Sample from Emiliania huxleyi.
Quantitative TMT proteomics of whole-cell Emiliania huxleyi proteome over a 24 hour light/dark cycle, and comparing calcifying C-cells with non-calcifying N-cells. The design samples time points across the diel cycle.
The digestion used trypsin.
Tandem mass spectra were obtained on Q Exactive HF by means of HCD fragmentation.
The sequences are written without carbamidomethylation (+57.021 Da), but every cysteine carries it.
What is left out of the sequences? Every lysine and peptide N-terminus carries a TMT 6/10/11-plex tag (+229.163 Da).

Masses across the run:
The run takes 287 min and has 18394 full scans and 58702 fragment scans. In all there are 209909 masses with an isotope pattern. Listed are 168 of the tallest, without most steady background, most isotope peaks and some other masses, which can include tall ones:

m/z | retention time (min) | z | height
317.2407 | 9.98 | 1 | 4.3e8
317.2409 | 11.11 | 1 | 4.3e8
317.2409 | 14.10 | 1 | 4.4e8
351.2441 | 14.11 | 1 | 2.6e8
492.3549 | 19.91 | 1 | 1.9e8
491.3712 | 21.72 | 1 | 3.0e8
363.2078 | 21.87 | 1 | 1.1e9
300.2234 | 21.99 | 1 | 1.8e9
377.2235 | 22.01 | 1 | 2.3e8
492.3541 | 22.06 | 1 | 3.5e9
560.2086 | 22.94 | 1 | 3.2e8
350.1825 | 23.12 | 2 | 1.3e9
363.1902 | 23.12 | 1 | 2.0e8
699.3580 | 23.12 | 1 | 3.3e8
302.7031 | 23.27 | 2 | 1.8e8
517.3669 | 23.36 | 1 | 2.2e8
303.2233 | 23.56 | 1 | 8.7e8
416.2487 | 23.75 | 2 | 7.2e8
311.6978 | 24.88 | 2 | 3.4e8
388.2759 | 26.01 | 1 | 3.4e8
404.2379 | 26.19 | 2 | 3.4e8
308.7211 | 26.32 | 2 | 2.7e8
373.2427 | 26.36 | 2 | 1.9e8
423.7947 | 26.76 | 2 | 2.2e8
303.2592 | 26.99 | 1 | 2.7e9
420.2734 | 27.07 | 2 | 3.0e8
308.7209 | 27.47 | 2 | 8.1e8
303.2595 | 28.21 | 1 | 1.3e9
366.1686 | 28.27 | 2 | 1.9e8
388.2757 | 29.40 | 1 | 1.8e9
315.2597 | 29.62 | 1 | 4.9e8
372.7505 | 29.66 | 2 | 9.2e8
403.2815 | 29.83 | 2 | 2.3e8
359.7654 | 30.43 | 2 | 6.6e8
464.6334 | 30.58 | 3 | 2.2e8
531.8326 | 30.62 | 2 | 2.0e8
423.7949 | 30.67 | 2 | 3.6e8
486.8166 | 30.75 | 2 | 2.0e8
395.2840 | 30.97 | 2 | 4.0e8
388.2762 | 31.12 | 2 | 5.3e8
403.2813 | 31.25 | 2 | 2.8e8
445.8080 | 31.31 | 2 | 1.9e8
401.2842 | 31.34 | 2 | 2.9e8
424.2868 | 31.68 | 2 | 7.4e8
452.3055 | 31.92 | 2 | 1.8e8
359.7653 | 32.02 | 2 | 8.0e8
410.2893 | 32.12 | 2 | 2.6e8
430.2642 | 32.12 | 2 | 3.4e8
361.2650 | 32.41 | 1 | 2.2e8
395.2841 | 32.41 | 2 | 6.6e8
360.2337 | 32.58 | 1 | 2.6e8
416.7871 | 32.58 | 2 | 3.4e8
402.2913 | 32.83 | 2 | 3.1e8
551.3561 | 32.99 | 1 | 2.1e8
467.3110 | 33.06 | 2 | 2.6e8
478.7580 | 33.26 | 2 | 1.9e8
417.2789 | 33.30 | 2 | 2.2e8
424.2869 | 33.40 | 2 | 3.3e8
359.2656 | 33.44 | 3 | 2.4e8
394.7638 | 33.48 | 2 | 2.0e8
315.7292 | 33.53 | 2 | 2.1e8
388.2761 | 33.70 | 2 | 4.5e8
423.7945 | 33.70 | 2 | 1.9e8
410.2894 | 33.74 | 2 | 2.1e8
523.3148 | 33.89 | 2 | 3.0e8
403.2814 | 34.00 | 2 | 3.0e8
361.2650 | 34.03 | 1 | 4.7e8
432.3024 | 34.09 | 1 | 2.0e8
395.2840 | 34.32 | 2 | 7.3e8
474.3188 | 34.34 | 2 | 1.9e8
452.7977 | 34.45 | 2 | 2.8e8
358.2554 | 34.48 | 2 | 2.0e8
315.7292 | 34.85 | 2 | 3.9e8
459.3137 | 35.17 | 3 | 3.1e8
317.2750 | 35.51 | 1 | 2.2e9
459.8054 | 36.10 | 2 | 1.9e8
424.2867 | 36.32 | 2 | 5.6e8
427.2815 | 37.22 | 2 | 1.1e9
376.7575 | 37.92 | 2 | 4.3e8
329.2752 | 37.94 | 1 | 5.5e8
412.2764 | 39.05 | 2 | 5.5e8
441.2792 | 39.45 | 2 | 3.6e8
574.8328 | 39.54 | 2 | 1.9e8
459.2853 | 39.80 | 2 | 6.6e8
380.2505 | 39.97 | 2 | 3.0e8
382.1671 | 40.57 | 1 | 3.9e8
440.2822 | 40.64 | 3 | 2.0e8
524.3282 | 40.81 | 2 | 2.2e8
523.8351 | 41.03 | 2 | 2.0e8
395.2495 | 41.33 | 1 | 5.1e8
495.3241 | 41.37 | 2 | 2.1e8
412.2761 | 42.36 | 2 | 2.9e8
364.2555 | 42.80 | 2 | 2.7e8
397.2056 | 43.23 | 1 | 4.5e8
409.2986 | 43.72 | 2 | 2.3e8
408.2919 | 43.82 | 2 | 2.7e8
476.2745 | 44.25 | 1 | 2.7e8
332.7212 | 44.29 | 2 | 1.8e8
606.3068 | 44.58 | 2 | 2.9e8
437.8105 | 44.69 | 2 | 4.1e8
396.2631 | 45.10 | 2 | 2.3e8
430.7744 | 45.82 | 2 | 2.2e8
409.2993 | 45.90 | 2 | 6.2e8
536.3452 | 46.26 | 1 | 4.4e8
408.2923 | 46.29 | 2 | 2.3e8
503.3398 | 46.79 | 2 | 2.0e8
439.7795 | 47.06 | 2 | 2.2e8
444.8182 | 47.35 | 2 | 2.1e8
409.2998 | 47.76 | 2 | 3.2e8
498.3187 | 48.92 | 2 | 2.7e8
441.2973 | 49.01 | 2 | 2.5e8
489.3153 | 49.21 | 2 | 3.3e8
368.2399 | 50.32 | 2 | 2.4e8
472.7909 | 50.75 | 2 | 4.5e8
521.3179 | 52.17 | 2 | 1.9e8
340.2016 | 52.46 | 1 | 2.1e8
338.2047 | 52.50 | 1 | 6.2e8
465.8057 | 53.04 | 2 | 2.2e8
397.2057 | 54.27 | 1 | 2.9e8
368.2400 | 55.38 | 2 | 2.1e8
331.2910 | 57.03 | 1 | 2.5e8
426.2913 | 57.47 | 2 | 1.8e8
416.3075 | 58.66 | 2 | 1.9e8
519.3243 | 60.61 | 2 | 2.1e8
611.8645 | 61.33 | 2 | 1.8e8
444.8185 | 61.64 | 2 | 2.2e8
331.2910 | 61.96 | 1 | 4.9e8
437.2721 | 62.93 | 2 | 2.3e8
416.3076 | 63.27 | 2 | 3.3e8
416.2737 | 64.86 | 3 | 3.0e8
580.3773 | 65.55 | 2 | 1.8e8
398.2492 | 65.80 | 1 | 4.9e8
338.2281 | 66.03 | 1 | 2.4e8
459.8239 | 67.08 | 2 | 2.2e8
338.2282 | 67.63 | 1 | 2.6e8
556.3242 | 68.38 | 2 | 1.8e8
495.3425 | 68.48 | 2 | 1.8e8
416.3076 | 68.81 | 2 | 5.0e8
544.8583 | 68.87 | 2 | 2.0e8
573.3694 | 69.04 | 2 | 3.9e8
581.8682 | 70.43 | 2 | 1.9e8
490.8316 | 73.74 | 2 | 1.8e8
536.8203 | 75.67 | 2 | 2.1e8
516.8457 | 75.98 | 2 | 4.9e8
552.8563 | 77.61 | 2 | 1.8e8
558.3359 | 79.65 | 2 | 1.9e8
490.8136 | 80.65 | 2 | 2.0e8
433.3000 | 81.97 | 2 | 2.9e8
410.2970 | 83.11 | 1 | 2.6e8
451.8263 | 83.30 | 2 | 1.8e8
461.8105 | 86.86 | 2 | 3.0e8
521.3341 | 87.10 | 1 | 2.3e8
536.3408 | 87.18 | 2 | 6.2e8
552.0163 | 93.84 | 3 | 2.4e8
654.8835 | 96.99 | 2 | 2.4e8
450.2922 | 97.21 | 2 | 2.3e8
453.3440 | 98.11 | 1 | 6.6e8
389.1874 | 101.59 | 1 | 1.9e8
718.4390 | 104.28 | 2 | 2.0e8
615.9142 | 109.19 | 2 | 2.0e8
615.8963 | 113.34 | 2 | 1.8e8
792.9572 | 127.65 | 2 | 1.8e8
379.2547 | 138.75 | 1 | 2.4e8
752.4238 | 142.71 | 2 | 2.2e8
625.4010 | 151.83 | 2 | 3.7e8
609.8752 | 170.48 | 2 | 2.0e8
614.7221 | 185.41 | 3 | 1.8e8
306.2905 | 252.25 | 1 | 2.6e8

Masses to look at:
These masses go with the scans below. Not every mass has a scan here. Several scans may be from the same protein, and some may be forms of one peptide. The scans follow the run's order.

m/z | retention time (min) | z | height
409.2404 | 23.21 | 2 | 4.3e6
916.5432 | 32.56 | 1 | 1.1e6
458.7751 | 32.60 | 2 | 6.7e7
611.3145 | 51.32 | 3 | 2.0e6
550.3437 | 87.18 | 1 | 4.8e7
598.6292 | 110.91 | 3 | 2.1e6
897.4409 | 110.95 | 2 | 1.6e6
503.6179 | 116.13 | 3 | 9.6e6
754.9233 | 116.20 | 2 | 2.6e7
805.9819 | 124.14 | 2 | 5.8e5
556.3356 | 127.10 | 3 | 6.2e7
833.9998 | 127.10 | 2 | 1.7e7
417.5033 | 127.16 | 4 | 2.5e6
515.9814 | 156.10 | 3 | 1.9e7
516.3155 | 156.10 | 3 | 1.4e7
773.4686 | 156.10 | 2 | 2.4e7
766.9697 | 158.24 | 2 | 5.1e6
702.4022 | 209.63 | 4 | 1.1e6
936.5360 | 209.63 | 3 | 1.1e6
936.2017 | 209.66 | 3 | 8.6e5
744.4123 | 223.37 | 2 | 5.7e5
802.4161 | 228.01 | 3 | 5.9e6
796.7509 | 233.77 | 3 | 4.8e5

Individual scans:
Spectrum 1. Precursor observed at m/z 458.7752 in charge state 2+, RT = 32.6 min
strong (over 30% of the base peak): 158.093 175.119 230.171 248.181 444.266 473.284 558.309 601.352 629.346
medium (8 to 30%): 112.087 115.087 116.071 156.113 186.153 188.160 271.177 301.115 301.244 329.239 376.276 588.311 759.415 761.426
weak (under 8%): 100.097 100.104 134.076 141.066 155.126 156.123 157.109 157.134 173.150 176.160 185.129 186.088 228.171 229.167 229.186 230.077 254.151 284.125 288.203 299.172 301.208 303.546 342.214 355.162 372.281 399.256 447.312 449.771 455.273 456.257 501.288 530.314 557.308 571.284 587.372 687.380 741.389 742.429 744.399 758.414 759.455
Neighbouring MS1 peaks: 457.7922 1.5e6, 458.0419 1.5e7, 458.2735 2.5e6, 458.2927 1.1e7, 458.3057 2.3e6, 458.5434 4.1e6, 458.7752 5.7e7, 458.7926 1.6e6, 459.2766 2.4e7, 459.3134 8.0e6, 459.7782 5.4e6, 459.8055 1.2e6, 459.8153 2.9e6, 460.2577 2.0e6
Marked peaks: 175.119 [y1], 288.203 [y2], 473.284 [y5], 588.311 [y6], 329.239 [b1], 444.266 [b2], 501.288 [b3], 558.309 [b4], 629.346 [b5], 742.429 [b6], 157.109 [y1-H2O], 158.093 [y1-NH3], 271.177 [y2-NH3], 342.214 [y3-NH3], 456.257 [y5-NH3], 571.284 [y6-NH3], 301.244 [a1], 530.314 [a4], 601.352 [a5], 449.771 [precursor-H2O 2+], 157.134 [int(AL-CO)], 185.129 [int(AL)], 186.088 [int(GGA)], 230.077 [int(DGG)], 299.172 [int(GGAL)], 301.115 [int(DGGA)], 112.087 [Imm-R-NH3], 230.171 [cleaved tag]
Assignment: VDGGALR
Confidence in the match: 0.98
Source protein: Uncharacterized protein (EHUX00137_LOCUS36808, A0A7S3WYB4)

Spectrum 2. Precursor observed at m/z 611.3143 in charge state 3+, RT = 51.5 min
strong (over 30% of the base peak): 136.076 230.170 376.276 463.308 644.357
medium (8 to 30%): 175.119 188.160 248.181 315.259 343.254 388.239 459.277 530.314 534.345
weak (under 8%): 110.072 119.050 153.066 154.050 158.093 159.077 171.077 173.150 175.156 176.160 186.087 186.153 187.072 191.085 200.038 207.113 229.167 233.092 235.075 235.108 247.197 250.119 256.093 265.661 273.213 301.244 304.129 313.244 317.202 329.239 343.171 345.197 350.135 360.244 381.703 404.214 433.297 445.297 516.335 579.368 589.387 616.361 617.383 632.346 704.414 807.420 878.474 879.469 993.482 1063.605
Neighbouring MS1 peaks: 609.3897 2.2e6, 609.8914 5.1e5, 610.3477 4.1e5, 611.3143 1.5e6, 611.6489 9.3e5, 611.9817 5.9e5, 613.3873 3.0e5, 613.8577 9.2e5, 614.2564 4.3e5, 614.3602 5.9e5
Marked peaks: 376.276 [y1], 463.308 [y2], 534.345 [y3], 317.202 [b1], 388.239 [b2], 459.277 [b3], 530.314 [b4], 644.357 [b5], 807.420 [b6], 993.482 [b8], 445.297 [y2-H2O], 516.335 [y3-H2O], 617.383 [y4-CH4SO], 704.414 [y5-CH4SO], 360.244 [a2], 616.361 [a5], 158.093 [int(AN-CO)], 159.077 [int(AS)], 186.087 [int(AN)], 187.072 [int(AD)], 207.113 [int(YA-CO)], 235.075 [int(SM(+15.99))], 235.108 [int(YA)], 350.135 [int(YAD)], 136.076 [Imm-Y], 230.170 [cleaved tag]
Assignment: SAAANYADASM(+15.99)ASK
Confidence in the match: 0.99
Source protein: Uncharacterized protein (EHUX00137_LOCUS36808, A0A7S3WYB4)

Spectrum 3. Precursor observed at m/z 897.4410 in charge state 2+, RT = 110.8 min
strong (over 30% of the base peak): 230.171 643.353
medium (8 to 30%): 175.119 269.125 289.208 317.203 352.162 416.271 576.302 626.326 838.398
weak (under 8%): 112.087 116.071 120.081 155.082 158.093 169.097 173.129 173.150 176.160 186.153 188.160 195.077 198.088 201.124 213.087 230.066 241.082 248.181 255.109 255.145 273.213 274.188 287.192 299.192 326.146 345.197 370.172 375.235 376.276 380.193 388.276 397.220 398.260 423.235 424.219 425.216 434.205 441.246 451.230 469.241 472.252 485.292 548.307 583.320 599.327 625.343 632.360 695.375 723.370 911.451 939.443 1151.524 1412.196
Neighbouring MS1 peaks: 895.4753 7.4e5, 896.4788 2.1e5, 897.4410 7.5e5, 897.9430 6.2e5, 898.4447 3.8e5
Marked peaks: 175.119 [y1], 274.188 [y2], 375.235 [y3], 643.353 [y6], 317.203 [b1], 416.271 [b2], 576.302 [b3], 723.370 [b4], 838.398 [b5], 939.443 [b6], 1151.524 [b8], 158.093 [y1-NH3], 472.252 [y4-NH3], 625.343 [y6-H2O], 626.326 [y6-NH3], 398.260 [b2-H2O], 289.208 [a1], 388.276 [a2], 548.307 [a3], 695.375 [a4], 911.451 [a6], 155.082 [int(PG)], 173.129 [int(TV-CO)], 201.124 [int(TV)], 213.087 [int(PD)], 269.125 [int(PGN)], 370.172 [int(PGNT)], 469.241 [int(PGNTV)], 112.087 [Imm-R-NH3], 120.081 [Imm-F], 230.171 [cleaved tag]
Assignment: SVCFDTPDPGNTVR
Confidence in the match: 0.99
Source protein: Uncharacterized protein (EHUX00137_LOCUS36808, A0A7S3WYB4)

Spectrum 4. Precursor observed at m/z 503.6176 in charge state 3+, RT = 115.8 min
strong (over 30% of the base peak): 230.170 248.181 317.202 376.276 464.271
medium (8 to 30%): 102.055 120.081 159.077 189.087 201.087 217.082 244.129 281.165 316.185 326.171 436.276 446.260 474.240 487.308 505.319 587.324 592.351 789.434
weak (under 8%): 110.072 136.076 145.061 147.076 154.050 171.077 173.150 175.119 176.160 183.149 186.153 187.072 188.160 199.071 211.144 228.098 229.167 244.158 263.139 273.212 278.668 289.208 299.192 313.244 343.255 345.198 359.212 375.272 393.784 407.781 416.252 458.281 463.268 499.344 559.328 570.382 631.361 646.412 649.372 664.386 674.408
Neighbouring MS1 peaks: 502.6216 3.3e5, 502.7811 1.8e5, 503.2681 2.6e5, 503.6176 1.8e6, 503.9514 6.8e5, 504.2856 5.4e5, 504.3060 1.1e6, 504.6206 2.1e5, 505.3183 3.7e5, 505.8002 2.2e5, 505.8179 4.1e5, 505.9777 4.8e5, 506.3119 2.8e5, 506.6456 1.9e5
Marked peaks: 376.276 [y1], 505.319 [y2], 592.351 [y3], 649.372 [y4], 317.202 [b1], 464.271 [b2], 674.408 [b4], 789.434 [b5], 487.308 [y2-H2O], 244.158 [y2-H2O 2+], 631.361 [y4-H2O], 316.185 [y4-H2O 2+], 446.260 [b2-H2O], 289.208 [a1], 436.276 [a2], 646.412 [a4], 145.061 [int(GS)], 159.077 [int(DA-CO)], 183.149 [int(PL-CO)], 187.072 [int(DA)], 189.087 [int(SE-CO)], 199.071 [int(SE-H2O)], 211.144 [int(PL)], 217.082 [int(SE)], 326.171 [int(PLD)], 102.055 [Imm-E], 120.081 [Imm-F], 230.170 [cleaved tag]
Assignment: SFPLDAGSEK
Confidence in the match: 0.99
Source protein: Uncharacterized protein (EHUX00137_LOCUS36808, A0A7S3WYB4)

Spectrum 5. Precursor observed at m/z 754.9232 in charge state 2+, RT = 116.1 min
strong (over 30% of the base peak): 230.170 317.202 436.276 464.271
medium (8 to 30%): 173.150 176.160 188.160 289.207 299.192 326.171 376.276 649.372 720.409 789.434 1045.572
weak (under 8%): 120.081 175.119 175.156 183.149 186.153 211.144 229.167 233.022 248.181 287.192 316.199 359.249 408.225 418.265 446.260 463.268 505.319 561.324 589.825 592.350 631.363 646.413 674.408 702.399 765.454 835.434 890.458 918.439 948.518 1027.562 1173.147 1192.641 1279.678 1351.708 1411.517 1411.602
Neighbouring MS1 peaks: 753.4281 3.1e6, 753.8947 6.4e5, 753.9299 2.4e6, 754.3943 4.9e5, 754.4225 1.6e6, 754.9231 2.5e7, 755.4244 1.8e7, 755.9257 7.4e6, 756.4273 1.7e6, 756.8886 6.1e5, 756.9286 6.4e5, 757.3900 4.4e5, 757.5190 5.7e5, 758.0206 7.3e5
The same neutral mass as scan 4, in a different charge state and at about the same time. Shared peaks include that scan's b1, b2, b4, b5, y1, y2, y3 and y4.
Marked peaks: 376.276 [y1], 505.319 [y2], 592.350 [y3], 649.372 [y4], 720.409 [y5], 835.434 [y6], 948.518 [y7], 1045.572 [y8], 1192.641 [y9], 317.202 [b1], 464.271 [b2], 561.324 [b3], 674.408 [b4], 789.434 [b5], 359.249 [y1-NH3], 631.363 [y4-H2O], 702.399 [y5-H2O], 1027.562 [y8-H2O], 446.260 [b2-H2O], 289.207 [a1], 436.276 [a2], 646.413 [a4], 183.149 [int(PL-CO)], 211.144 [int(PL)], 326.171 [int(PLD)], 120.081 [Imm-F], 230.170 [cleaved tag]
Assignment: SFPLDAGSEK
Confidence in the match: 0.99
Source protein: Uncharacterized protein (EHUX00137_LOCUS36808, A0A7S3WYB4)

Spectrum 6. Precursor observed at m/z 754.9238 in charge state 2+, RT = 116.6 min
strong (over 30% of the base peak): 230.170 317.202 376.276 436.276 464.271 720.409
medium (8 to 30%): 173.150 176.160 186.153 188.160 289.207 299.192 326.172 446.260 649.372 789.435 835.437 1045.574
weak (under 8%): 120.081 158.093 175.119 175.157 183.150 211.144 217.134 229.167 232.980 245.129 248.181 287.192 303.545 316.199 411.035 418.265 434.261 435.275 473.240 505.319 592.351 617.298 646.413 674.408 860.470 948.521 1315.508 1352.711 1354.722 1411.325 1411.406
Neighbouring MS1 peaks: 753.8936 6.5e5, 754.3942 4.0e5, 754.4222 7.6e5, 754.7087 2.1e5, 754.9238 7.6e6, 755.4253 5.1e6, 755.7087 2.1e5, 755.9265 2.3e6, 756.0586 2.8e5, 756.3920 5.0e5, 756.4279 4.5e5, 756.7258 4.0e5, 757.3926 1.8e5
Same precursor as scan 5. Recurring here: scan 5's y1, y2, y3, y4, y5, y6, y7 and y8.
Marked peaks: 376.276 [y1], 505.319 [y2], 592.351 [y3], 649.372 [y4], 720.409 [y5], 835.437 [y6], 948.521 [y7], 1045.574 [y8], 317.202 [b1], 464.271 [b2], 674.408 [b4], 789.435 [b5], 860.470 [b6], 446.260 [b2-H2O], 289.207 [a1], 436.276 [a2], 646.413 [a4], 183.150 [int(PL-CO)], 211.144 [int(PL)], 217.134 [int(FP-CO)], 245.129 [int(FP)], 326.172 [int(PLD)], 473.240 [int(FPLD)], 120.081 [Imm-F], 230.170 [cleaved tag]
Assignment: SFPLDAGSEK
Confidence in the match: 0.99
Source protein: Uncharacterized protein (EHUX00137_LOCUS36808, A0A7S3WYB4)

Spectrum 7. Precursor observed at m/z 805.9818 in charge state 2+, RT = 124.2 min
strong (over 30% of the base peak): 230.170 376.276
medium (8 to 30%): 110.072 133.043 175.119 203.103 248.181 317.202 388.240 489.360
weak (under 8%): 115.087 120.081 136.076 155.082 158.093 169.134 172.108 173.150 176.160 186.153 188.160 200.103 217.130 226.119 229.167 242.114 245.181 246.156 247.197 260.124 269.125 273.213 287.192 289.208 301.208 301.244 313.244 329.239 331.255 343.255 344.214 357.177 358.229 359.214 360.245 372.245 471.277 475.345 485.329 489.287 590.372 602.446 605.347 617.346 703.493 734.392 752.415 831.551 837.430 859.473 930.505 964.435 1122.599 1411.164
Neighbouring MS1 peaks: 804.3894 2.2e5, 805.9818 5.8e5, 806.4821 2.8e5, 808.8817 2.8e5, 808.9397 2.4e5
Marked peaks: 376.276 [y1], 489.360 [y2], 602.446 [y3], 703.493 [y4], 831.551 [y6], 317.202 [b1], 388.240 [b2], 489.287 [b3], 617.346 [b4], 837.430 [b6], 1122.599 [b9], 471.277 [b3-H2O], 289.208 [a1], 360.245 [a2], 136.076 [Imm-Y], 230.170 [cleaved tag]
Assignment: SATQYGATLLK
Confidence in the match: 0.99
Source protein: Vacuolar protein sorting-associated protein 35 (EHUX00137_LOCUS29652, A0A7S3WP63)

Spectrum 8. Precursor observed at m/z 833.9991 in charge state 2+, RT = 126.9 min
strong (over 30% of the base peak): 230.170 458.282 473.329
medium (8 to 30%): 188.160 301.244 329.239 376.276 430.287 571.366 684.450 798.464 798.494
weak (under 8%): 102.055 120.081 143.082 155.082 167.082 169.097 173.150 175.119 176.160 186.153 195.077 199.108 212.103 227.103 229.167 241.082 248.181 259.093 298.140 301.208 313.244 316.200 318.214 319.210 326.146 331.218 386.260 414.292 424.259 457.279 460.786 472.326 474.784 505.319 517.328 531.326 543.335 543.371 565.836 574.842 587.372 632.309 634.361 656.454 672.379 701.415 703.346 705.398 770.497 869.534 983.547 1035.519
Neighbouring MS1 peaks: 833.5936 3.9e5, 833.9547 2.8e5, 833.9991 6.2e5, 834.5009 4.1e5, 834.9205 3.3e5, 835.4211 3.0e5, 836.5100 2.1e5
Marked peaks: 376.276 [y1], 473.329 [y2], 587.372 [y3], 701.415 [y4], 798.464 [y5], 983.547 [y7], 329.239 [b1], 458.282 [b2], 571.366 [b3], 684.450 [b4], 798.494 [b5], 869.534 [b6], 301.244 [a1], 430.287 [a2], 543.371 [a3], 656.454 [a4], 770.497 [a5], 169.097 [int(AP)], 212.103 [int(PN)], 326.146 [int(PNN)], 102.055 [Imm-E], 230.170 [cleaved tag]
Assignment: VELLNAPNNPK
Confidence in the match: 0.99
Source protein: Uncharacterized protein (EHUX00137_LOCUS36808, A0A7S3WYB4)

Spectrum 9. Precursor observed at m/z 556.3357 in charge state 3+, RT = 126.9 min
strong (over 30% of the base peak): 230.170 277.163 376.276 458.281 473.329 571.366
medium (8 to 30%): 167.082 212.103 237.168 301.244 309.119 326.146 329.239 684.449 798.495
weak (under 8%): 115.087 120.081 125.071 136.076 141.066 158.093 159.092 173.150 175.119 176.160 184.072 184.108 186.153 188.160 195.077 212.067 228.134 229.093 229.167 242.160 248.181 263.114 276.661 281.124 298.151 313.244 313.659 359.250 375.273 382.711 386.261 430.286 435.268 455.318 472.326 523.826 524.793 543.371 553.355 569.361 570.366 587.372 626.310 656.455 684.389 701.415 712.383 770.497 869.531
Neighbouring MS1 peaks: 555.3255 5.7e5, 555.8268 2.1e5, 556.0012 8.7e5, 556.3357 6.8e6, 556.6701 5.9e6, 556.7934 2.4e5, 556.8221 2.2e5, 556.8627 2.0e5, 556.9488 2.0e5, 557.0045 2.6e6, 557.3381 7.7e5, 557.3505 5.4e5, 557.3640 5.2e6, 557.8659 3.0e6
The same neutral mass as scan 8, at another charge and at about the same time. The peaks in common include that scan's b3, b4, b5, b6, y1, y2, y3 and y4.
Marked peaks: 376.276 [y1], 473.329 [y2], 237.168 [y2 2+], 587.372 [y3], 701.415 [y4], 329.239 [b1], 458.281 [b2], 571.366 [b3], 684.449 [b4], 798.495 [b5], 869.531 [b6], 359.250 [y1-NH3], 455.318 [y2-H2O], 569.361 [y3-H2O], 684.389 [y4-NH3], 553.355 [b3-H2O], 301.244 [a1], 430.286 [a2], 543.371 [a3], 656.455 [a4], 770.497 [a5], 184.108 [int(PN-CO)], 212.103 [int(PN)], 228.134 [int(LN)], 229.093 [int(NN)], 326.146 [int(PNN)], 230.170 [cleaved tag]
Assignment: VELLNAPNNPK
Confidence in the match: 0.99
Source protein: Uncharacterized protein (EHUX00137_LOCUS36808, A0A7S3WYB4)

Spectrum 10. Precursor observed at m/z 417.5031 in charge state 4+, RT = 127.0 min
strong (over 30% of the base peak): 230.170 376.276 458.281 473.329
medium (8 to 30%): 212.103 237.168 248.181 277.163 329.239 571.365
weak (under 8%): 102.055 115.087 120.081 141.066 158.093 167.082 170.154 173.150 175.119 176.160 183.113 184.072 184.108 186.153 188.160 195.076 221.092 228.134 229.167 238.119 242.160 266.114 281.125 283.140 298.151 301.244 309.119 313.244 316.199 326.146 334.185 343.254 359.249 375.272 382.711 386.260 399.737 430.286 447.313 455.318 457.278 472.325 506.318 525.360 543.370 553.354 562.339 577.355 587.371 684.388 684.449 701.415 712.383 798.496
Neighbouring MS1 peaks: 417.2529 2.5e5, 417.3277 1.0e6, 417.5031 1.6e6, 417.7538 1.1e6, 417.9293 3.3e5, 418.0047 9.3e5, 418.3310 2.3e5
The same neutral mass as scan 8, at another charge and at about the same time. Shared peaks include scan 8's b2, b3, b4, b5, y1, y2, y3 and y4.
Marked peaks: 376.276 [y1], 473.329 [y2], 237.168 [y2 2+], 587.371 [y3], 701.415 [y4], 399.737 [y5 2+], 329.239 [b1], 458.281 [b2], 571.365 [b3], 684.449 [b4], 798.496 [b5], 359.249 [y1-NH3], 455.318 [y2-H2O], 684.388 [y4-NH3], 553.354 [b3-H2O], 301.244 [a1], 430.286 [a2], 543.370 [a3], 184.108 [int(PN-CO)], 212.103 [int(PN)], 228.134 [int(LN)], 283.140 [int(NAP)], 326.146 [int(PNN)], 102.055 [Imm-E], 230.170 [cleaved tag]
Assignment: VELLNAPNNPK
Confidence in the match: 0.99
Source protein: Uncharacterized protein (EHUX00137_LOCUS36808, A0A7S3WYB4)

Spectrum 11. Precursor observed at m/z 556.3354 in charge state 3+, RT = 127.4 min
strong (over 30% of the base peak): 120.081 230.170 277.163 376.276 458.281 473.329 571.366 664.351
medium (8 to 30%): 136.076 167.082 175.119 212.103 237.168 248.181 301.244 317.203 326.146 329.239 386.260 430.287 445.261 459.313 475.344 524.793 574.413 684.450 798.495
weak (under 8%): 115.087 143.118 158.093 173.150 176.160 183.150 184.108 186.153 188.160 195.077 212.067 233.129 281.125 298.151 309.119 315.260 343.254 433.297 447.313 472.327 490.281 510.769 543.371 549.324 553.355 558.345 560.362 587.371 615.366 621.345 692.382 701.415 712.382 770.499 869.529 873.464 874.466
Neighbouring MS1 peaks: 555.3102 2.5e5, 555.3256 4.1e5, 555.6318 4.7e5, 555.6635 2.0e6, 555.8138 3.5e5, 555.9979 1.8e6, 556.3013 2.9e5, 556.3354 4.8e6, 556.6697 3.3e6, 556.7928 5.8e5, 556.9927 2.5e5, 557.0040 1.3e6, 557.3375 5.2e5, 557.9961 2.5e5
Same neutral mass as scan 8, in a different charge state. Shared peaks include scan 8's b3, b4, b5, b6, y1, y2, y3 and y4.
Marked peaks: 376.276 [y1], 473.329 [y2], 237.168 [y2 2+], 587.371 [y3], 701.415 [y4], 329.239 [b1], 458.281 [b2], 571.366 [b3], 684.450 [b4], 798.495 [b5], 869.529 [b6], 553.355 [b3-H2O], 301.244 [a1], 430.287 [a2], 543.371 [a3], 770.499 [a5], 184.108 [int(PN-CO)], 212.103 [int(PN)], 326.146 [int(PNN)], 230.170 [cleaved tag]
Assignment: VELLNAPNNPK
Confidence in the match: 0.99
Source protein: Uncharacterized protein (EHUX00137_LOCUS36808, A0A7S3WYB4)

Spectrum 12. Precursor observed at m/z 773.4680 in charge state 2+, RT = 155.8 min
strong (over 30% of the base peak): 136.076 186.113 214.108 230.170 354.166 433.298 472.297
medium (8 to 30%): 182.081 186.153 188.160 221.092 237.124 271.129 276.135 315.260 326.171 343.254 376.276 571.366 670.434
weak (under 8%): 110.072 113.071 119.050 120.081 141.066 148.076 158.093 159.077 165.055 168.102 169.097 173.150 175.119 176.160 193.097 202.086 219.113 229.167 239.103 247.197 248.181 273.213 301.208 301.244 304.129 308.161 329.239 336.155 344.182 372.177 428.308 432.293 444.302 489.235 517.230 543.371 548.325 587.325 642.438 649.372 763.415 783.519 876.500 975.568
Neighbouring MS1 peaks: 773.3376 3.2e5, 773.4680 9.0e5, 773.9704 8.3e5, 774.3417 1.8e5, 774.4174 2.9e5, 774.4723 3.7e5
Marked peaks: 376.276 [y1], 433.298 [y2], 548.325 [y3], 649.372 [y4], 763.415 [y5], 876.500 [y6], 975.568 [y7], 343.254 [b1], 472.297 [b2], 571.366 [b3], 670.434 [b4], 783.519 [b5], 315.260 [a1], 444.302 [a2], 543.371 [a3], 642.438 [a4], 230.170 [cleaved tag]
Assignment: LEVVLNTDGK
Confidence in the match: 0.99
Source protein: Uncharacterized protein (EHUX00137_LOCUS36808, A0A7S3WYB4)

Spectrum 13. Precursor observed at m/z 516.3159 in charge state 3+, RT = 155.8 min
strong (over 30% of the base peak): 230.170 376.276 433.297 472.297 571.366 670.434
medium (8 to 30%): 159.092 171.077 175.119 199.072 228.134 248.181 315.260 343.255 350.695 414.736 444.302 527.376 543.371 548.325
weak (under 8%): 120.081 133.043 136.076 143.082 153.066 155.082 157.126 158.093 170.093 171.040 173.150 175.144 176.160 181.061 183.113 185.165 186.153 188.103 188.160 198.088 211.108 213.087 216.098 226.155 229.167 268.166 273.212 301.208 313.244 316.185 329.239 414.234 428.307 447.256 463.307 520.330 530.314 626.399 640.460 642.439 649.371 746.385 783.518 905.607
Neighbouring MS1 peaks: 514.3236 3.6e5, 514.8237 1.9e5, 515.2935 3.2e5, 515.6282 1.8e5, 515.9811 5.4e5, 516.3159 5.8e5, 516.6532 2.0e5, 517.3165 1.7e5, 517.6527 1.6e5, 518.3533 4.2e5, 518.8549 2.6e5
Marked peaks: 376.276 [y1], 433.297 [y2], 548.325 [y3], 649.371 [y4], 343.255 [b1], 472.297 [b2], 571.366 [b3], 670.434 [b4], 783.518 [b5], 530.314 [y3-H2O], 316.185 [y4-H2O 2+], 746.385 [y5-NH3], 315.260 [a1], 444.302 [a2], 543.371 [a3], 642.439 [a4], 188.103 [int(NT-CO)], 198.088 [int(NT-H2O)], 216.098 [int(NT)], 228.134 [int(LN)], 230.170 [cleaved tag]
Assignment: LEVVLNTDGK via the M+1 peak
Confidence in the match: 0.99
Source protein: Uncharacterized protein (EHUX00137_LOCUS36808, A0A7S3WYB4)

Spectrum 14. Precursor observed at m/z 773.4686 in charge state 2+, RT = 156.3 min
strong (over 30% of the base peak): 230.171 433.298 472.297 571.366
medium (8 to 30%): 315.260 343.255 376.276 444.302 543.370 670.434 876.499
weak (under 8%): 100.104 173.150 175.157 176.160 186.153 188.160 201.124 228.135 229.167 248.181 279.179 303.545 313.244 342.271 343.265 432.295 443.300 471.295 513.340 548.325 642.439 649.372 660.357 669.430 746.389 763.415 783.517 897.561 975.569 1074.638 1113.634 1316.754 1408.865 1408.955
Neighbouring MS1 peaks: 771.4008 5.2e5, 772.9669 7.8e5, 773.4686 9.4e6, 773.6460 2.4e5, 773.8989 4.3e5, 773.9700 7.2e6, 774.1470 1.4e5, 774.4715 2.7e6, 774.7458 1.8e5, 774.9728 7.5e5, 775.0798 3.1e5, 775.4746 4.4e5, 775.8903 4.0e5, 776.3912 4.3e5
The same precursor as scan 12. The peaks in common include scan 12's b5, y1, y2, y3, y4, y5, y6 and y7.
Marked peaks: 376.276 [y1], 433.298 [y2], 548.325 [y3], 649.372 [y4], 763.415 [y5], 876.499 [y6], 975.569 [y7], 1074.638 [y8], 343.255 [b1], 472.297 [b2], 571.366 [b3], 670.434 [b4], 783.517 [b5], 897.561 [b6], 1113.634 [b8], 746.389 [y5-NH3], 315.260 [a1], 444.302 [a2], 543.370 [a3], 642.439 [a4], 228.135 [int(LN)], 230.171 [cleaved tag]
Assignment: LEVVLNTDGK
Confidence in the match: 0.99
Source protein: Uncharacterized protein (EHUX00137_LOCUS36808, A0A7S3WYB4)

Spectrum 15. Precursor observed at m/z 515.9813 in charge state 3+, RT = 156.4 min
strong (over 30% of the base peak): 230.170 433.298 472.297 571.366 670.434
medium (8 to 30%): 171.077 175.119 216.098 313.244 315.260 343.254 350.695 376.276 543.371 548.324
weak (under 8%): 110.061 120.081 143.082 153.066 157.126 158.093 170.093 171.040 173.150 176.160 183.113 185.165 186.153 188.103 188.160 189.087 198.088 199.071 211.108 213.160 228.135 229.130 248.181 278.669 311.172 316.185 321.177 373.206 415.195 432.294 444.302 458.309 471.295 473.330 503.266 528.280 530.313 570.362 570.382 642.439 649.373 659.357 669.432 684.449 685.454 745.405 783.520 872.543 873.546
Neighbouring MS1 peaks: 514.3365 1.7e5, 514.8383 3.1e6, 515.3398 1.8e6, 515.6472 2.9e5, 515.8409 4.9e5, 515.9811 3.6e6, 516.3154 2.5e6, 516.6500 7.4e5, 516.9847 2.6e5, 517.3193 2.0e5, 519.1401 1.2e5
Same neutral mass as scan 14, in a different charge state and at about the same time. Recurring here: scan 14's b2, b3, b4, b5, y1, y2, y3 and y4.
Marked peaks: 376.276 [y1], 433.298 [y2], 548.324 [y3], 649.373 [y4], 343.254 [b1], 472.297 [b2], 571.366 [b3], 670.434 [b4], 783.520 [b5], 530.313 [y3-H2O], 316.185 [y4-H2O 2+], 745.405 [y5-H2O], 373.206 [y5-H2O 2+], 315.260 [a1], 444.302 [a2], 543.371 [a3], 642.439 [a4], 185.165 [int(VL-CO)], 188.103 [int(NT-CO)], 198.088 [int(NT-H2O)], 213.160 [int(VL)], 216.098 [int(NT)], 228.135 [int(LN)], 230.170 [cleaved tag]
Assignment: LEVVLNTDGK
Confidence in the match: 0.99
Source protein: Uncharacterized protein (EHUX00137_LOCUS36808, A0A7S3WYB4)

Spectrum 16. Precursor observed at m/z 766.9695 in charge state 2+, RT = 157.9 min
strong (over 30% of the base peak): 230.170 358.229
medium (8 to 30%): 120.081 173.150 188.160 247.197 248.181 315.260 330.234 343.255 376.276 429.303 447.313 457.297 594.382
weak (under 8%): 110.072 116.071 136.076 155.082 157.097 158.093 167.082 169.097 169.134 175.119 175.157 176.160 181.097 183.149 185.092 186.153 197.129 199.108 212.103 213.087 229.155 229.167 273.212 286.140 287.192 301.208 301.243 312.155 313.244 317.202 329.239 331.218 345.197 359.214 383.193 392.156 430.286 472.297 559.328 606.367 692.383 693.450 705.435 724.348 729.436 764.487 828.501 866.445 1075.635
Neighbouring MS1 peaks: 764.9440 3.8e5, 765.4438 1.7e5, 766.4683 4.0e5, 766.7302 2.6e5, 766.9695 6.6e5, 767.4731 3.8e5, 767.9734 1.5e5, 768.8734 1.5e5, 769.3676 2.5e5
Marked peaks: 376.276 [y1], 606.367 [y3], 705.435 [y4], 343.255 [b1], 472.297 [b2], 559.328 [b3], 729.436 [b5], 828.501 [b6], 315.260 [a1], 230.170 [cleaved tag]
Assignment: LESLGVVTEK
Confidence in the match: 0.90
Source protein: Vacuolar protein sorting-associated protein 35 (EHUX00137_LOCUS29652, A0A7S3WP63)
Likely co-fragmented peptide: QVPVDAVFAK, 2+, precursor 766.47. Ions: 447.313 [y2], 457.297 [b2], 594.382 [y3], 693.450 [y4], 764.487 [y5], 1075.635 [y8]

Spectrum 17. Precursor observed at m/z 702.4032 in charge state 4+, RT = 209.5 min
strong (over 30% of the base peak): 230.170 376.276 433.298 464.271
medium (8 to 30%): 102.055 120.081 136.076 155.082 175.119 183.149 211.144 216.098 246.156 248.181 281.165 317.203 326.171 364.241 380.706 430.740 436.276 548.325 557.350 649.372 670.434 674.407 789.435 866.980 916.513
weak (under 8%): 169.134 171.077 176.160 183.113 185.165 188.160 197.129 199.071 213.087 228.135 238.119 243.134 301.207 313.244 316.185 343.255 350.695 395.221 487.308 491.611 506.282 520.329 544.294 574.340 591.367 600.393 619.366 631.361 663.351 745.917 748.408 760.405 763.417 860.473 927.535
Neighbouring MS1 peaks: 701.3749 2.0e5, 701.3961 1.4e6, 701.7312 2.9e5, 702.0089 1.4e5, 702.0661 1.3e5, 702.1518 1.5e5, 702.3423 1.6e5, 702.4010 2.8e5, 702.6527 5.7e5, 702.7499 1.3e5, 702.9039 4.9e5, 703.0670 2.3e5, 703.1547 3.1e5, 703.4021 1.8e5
Against scan 14, the neutral mass is about 1260.66 Da heavier. The peaks in common include scan 14's y1, y2, y3, y4 and y5.
Marked peaks: 376.276 [y1], 433.298 [y2], 548.325 [y3], 649.372 [y4], 763.417 [y5], 317.203 [b1], 464.271 [b2], 674.407 [b4], 789.435 [b5], 860.473 [b6], 745.917 [b10 2+], 866.980 [b12 2+], 916.513 [b13 2+], 631.361 [y4-H2O], 316.185 [y4-H2O 2+], 436.276 [a2], 183.149 [int(PL-CO)], 211.144 [int(PL)], 216.098 [int(NT)], 228.135 [int(LN)], 243.134 [int(LE)], 326.171 [int(PLD)], 487.308 [int(EK)], 574.340 [int(SEK)], 600.393 [int(EKL)], 102.055 [Imm-E], 120.081 [Imm-F], 230.170 [cleaved tag]
Assignment: SFPLDAGSEKLEVVLNTDGK
Confidence in the match: 0.99
Source protein: Uncharacterized protein (EHUX00137_LOCUS36808, A0A7S3WYB4)

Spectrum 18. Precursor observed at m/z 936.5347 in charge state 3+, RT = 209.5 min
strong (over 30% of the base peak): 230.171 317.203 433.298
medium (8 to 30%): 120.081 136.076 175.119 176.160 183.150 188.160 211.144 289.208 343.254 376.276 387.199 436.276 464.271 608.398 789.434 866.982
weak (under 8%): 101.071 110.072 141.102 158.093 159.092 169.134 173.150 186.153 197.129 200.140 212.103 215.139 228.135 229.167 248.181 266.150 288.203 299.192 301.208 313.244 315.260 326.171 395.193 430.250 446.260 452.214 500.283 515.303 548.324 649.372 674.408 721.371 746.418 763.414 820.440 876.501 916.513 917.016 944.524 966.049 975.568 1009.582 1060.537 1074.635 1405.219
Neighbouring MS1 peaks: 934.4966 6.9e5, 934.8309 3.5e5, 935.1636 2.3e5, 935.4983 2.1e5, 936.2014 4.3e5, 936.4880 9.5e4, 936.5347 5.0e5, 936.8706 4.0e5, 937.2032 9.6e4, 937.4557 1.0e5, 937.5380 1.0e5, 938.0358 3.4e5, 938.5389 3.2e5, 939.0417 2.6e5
Marked peaks: 376.276 [y1], 433.298 [y2], 548.324 [y3], 649.372 [y4], 763.414 [y5], 876.501 [y6], 975.568 [y7], 1074.635 [y8], 1009.582 [y15 2+], 317.203 [b1], 464.271 [b2], 674.408 [b4], 789.434 [b5], 866.982 [b12 2+], 916.513 [b13 2+], 966.049 [b14 2+], 266.150 [y3-NH3 2+], 446.260 [b2-H2O], 289.208 [a1], 436.276 [a2], 183.150 [int(PL-CO)], 200.140 [int(LN-CO)], 211.144 [int(PL)], 228.135 [int(LN)], 326.171 [int(PLD)], 120.081 [Imm-F], 230.171 [cleaved tag], 917.016 [b13 2+ isotope]
Assignment: SFPLDAGSEKLEVVLNTDGK via the M+1 peak
Confidence in the match: 0.99
Source protein: Uncharacterized protein (EHUX00137_LOCUS36808, A0A7S3WYB4)

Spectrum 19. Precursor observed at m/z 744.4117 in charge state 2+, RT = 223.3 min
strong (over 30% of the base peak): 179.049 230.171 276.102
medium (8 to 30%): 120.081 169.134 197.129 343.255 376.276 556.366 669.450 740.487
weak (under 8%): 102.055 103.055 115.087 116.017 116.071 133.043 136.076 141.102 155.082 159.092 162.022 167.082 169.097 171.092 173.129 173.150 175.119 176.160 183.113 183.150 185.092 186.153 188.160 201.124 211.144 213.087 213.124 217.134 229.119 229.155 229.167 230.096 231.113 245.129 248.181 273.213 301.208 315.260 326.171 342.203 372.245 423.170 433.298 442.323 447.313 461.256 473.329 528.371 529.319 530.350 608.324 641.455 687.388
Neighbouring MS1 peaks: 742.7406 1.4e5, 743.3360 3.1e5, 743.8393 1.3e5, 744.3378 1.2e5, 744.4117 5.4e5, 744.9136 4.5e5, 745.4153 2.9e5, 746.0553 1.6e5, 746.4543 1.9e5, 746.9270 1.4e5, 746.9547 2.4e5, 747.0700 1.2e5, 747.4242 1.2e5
Marked peaks: 179.049 [y1], 276.102 [y2], 423.170 [y3], 343.255 [b1], 442.323 [b2], 556.366 [b3], 669.450 [b4], 740.487 [b5], 315.260 [a1], 528.371 [a3], 641.455 [a4], 141.102 [int(AP-CO)], 169.097 [int(AP)], 169.134 [int(PV-CO)], 197.129 [int(PV)], 201.124 [int(VE-CO)], 217.134 [int(FP-CO)], 229.119 [int(VE)], 245.129 [int(FP)], 326.171 [int(PVE)], 102.055 [Imm-E], 120.081 [Imm-F], 133.043 [Imm-C(cam)], 230.171 [cleaved tag]
Assignment: IVNLAPVEFPC
Confidence in the match: 0.99
Source protein: Uncharacterized protein (EHUX00137_LOCUS36808, A0A7S3WYB4)

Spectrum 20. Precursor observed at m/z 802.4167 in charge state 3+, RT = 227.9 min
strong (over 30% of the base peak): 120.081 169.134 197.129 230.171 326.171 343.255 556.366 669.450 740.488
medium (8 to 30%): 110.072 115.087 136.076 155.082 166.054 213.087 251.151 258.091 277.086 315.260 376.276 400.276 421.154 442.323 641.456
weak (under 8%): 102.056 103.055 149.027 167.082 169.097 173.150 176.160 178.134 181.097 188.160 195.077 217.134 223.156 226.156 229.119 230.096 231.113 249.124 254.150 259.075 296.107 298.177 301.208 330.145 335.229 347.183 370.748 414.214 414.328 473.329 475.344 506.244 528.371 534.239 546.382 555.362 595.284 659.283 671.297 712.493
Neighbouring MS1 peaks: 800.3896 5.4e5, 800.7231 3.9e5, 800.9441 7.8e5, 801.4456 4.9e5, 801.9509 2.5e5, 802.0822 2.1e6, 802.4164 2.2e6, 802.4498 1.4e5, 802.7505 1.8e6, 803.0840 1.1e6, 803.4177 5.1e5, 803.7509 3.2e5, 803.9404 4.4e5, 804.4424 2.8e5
Marked peaks: 166.054 [y1], 659.283 [y5], 330.145 [y5 2+], 343.255 [b1], 442.323 [b2], 556.366 [b3], 669.450 [b4], 740.488 [b5], 277.086 [y2-H2O], 595.284 [y5-CH4SO], 315.260 [a1], 414.328 [a2], 528.371 [a3], 641.456 [a4], 712.493 [a5], 169.097 [int(AP)], 169.134 [int(PV-CO)], 197.129 [int(PV)], 223.156 [int(IH-CO)], 229.119 [int(VE)], 230.096 [int(PC-CO)], 251.151 [int(IH)], 258.091 [int(PC)], 326.171 [int(PVE)], 414.214 [int(YIH)], 421.154 [int(PCY)], 534.239 [int(PCYI)], 671.297 [int(PCYIH)], 102.056 [Imm-E], 110.072 [Imm-H], 120.081 [Imm-F], 136.076 [Imm-Y], 230.171 [cleaved tag]
Assignment: IVNLAPVEFPCYIHLNEM(+15.99) via the M+1 peak
Confidence in the match: 0.70
Source protein: Uncharacterized protein (EHUX00137_LOCUS36808, A0A7S3WYB4), if the peptide is right

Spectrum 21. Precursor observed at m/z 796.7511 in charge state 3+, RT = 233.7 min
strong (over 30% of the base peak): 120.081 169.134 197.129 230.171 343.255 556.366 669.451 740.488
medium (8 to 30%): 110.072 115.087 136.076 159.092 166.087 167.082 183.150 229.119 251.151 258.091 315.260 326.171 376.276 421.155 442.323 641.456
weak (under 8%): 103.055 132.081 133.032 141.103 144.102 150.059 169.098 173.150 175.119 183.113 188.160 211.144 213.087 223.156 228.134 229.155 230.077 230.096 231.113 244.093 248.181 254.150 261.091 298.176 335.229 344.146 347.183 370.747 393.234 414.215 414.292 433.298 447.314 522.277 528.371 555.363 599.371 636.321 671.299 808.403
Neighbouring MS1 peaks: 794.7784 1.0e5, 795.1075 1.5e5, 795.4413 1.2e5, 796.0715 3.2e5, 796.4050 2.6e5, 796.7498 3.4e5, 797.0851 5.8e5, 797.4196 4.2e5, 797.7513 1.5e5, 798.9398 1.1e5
Against scan 19, the neutral mass is about 900.42 Da heavier. Recurring here: scan 19's b1, b2, b3, b4 and b5.
Marked peaks: 150.059 [y1], 343.255 [b1], 442.323 [b2], 556.366 [b3], 669.451 [b4], 740.488 [b5], 261.091 [y2-H2O], 315.260 [a1], 528.371 [a3], 641.456 [a4], 141.103 [int(AP-CO)], 169.098 [int(AP)], 169.134 [int(PV-CO)], 197.129 [int(PV)], 223.156 [int(IH-CO)], 228.134 [int(NL)], 229.119 [int(VE)], 230.096 [int(PC-CO)], 244.093 [int(NE)], 251.151 [int(IH)], 258.091 [int(PC)], 326.171 [int(PVE)], 414.215 [int(YIH)], 421.155 [int(PCY)], 671.299 [int(PCYIH)], 110.072 [Imm-H], 120.081 [Imm-F], 136.076 [Imm-Y], 230.171 [cleaved tag]
Assignment: IVNLAPVEFPCYIHLNEM
Confidence in the match: 0.75
Source protein: Uncharacterized protein (EHUX00137_LOCUS36808, A0A7S3WYB4), if the peptide is right

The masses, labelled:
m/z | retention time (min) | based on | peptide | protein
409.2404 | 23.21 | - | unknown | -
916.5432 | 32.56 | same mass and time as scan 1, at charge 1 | VDGGALR | Uncharacterized protein (A0A7S3WYB4)
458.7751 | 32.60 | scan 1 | VDGGALR | Uncharacterized protein (A0A7S3WYB4)
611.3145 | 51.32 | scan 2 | SAAANYADASM(+15.99)ASK | Uncharacterized protein (A0A7S3WYB4)
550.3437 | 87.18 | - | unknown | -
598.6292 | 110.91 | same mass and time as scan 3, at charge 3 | SVCFDTPDPGNTVR | Uncharacterized protein (A0A7S3WYB4)
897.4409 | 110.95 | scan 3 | SVCFDTPDPGNTVR | Uncharacterized protein (A0A7S3WYB4)
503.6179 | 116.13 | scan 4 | SFPLDAGSEK | Uncharacterized protein (A0A7S3WYB4)
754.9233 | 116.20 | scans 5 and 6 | SFPLDAGSEK | Uncharacterized protein (A0A7S3WYB4)
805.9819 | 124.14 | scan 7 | SATQYGATLLK | Vacuolar protein sorting-associated protein 35 (A0A7S3WP63)
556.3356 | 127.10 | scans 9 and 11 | VELLNAPNNPK | Uncharacterized protein (A0A7S3WYB4)
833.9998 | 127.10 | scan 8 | VELLNAPNNPK | Uncharacterized protein (A0A7S3WYB4)
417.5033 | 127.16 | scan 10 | VELLNAPNNPK | Uncharacterized protein (A0A7S3WYB4)
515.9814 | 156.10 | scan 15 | LEVVLNTDGK | Uncharacterized protein (A0A7S3WYB4)
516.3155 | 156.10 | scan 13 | LEVVLNTDGK via the M+1 peak | Uncharacterized protein (A0A7S3WYB4)
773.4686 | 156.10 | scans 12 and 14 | LEVVLNTDGK | Uncharacterized protein (A0A7S3WYB4)
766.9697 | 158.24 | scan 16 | LESLGVVTEK | Vacuolar protein sorting-associated protein 35 (A0A7S3WP63)
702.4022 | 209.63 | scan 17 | SFPLDAGSEKLEVVLNTDGK | Uncharacterized protein (A0A7S3WYB4)
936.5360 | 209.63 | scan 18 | SFPLDAGSEKLEVVLNTDGK via the M+1 peak | Uncharacterized protein (A0A7S3WYB4)
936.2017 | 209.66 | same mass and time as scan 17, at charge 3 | SFPLDAGSEKLEVVLNTDGK | Uncharacterized protein (A0A7S3WYB4)
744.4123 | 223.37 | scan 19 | IVNLAPVEFPC | Uncharacterized protein (A0A7S3WYB4)
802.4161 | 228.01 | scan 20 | IVNLAPVEFPCYIHLNEM(+15.99) via the M+1 peak (uncertain) | Uncharacterized protein (A0A7S3WYB4), if the peptide is right
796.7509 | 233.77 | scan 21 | IVNLAPVEFPCYIHLNEM (uncertain) | Uncharacterized protein (A0A7S3WYB4), if the peptide is right

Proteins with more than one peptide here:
- Scans 1, 2, 3, 4, 5, 6, 8, 9, 10, 11, 12, 13, 14, 15, 17, 18 and 19: 8 peptides of Uncharacterized protein (EHUX00137_LOCUS36808, A0A7S3WYB4). These scans cover residues 145-158, 169-195, 201-211 and 227-251 of its 258 residues. Scans 20 and 21 may belong here too.
- Scans 7 and 16: 2 peptides of Vacuolar protein sorting-associated protein 35 (EHUX00137_LOCUS29652, A0A7S3WP63). These scans cover residues 385-394 and 667-677 of its 811 residues.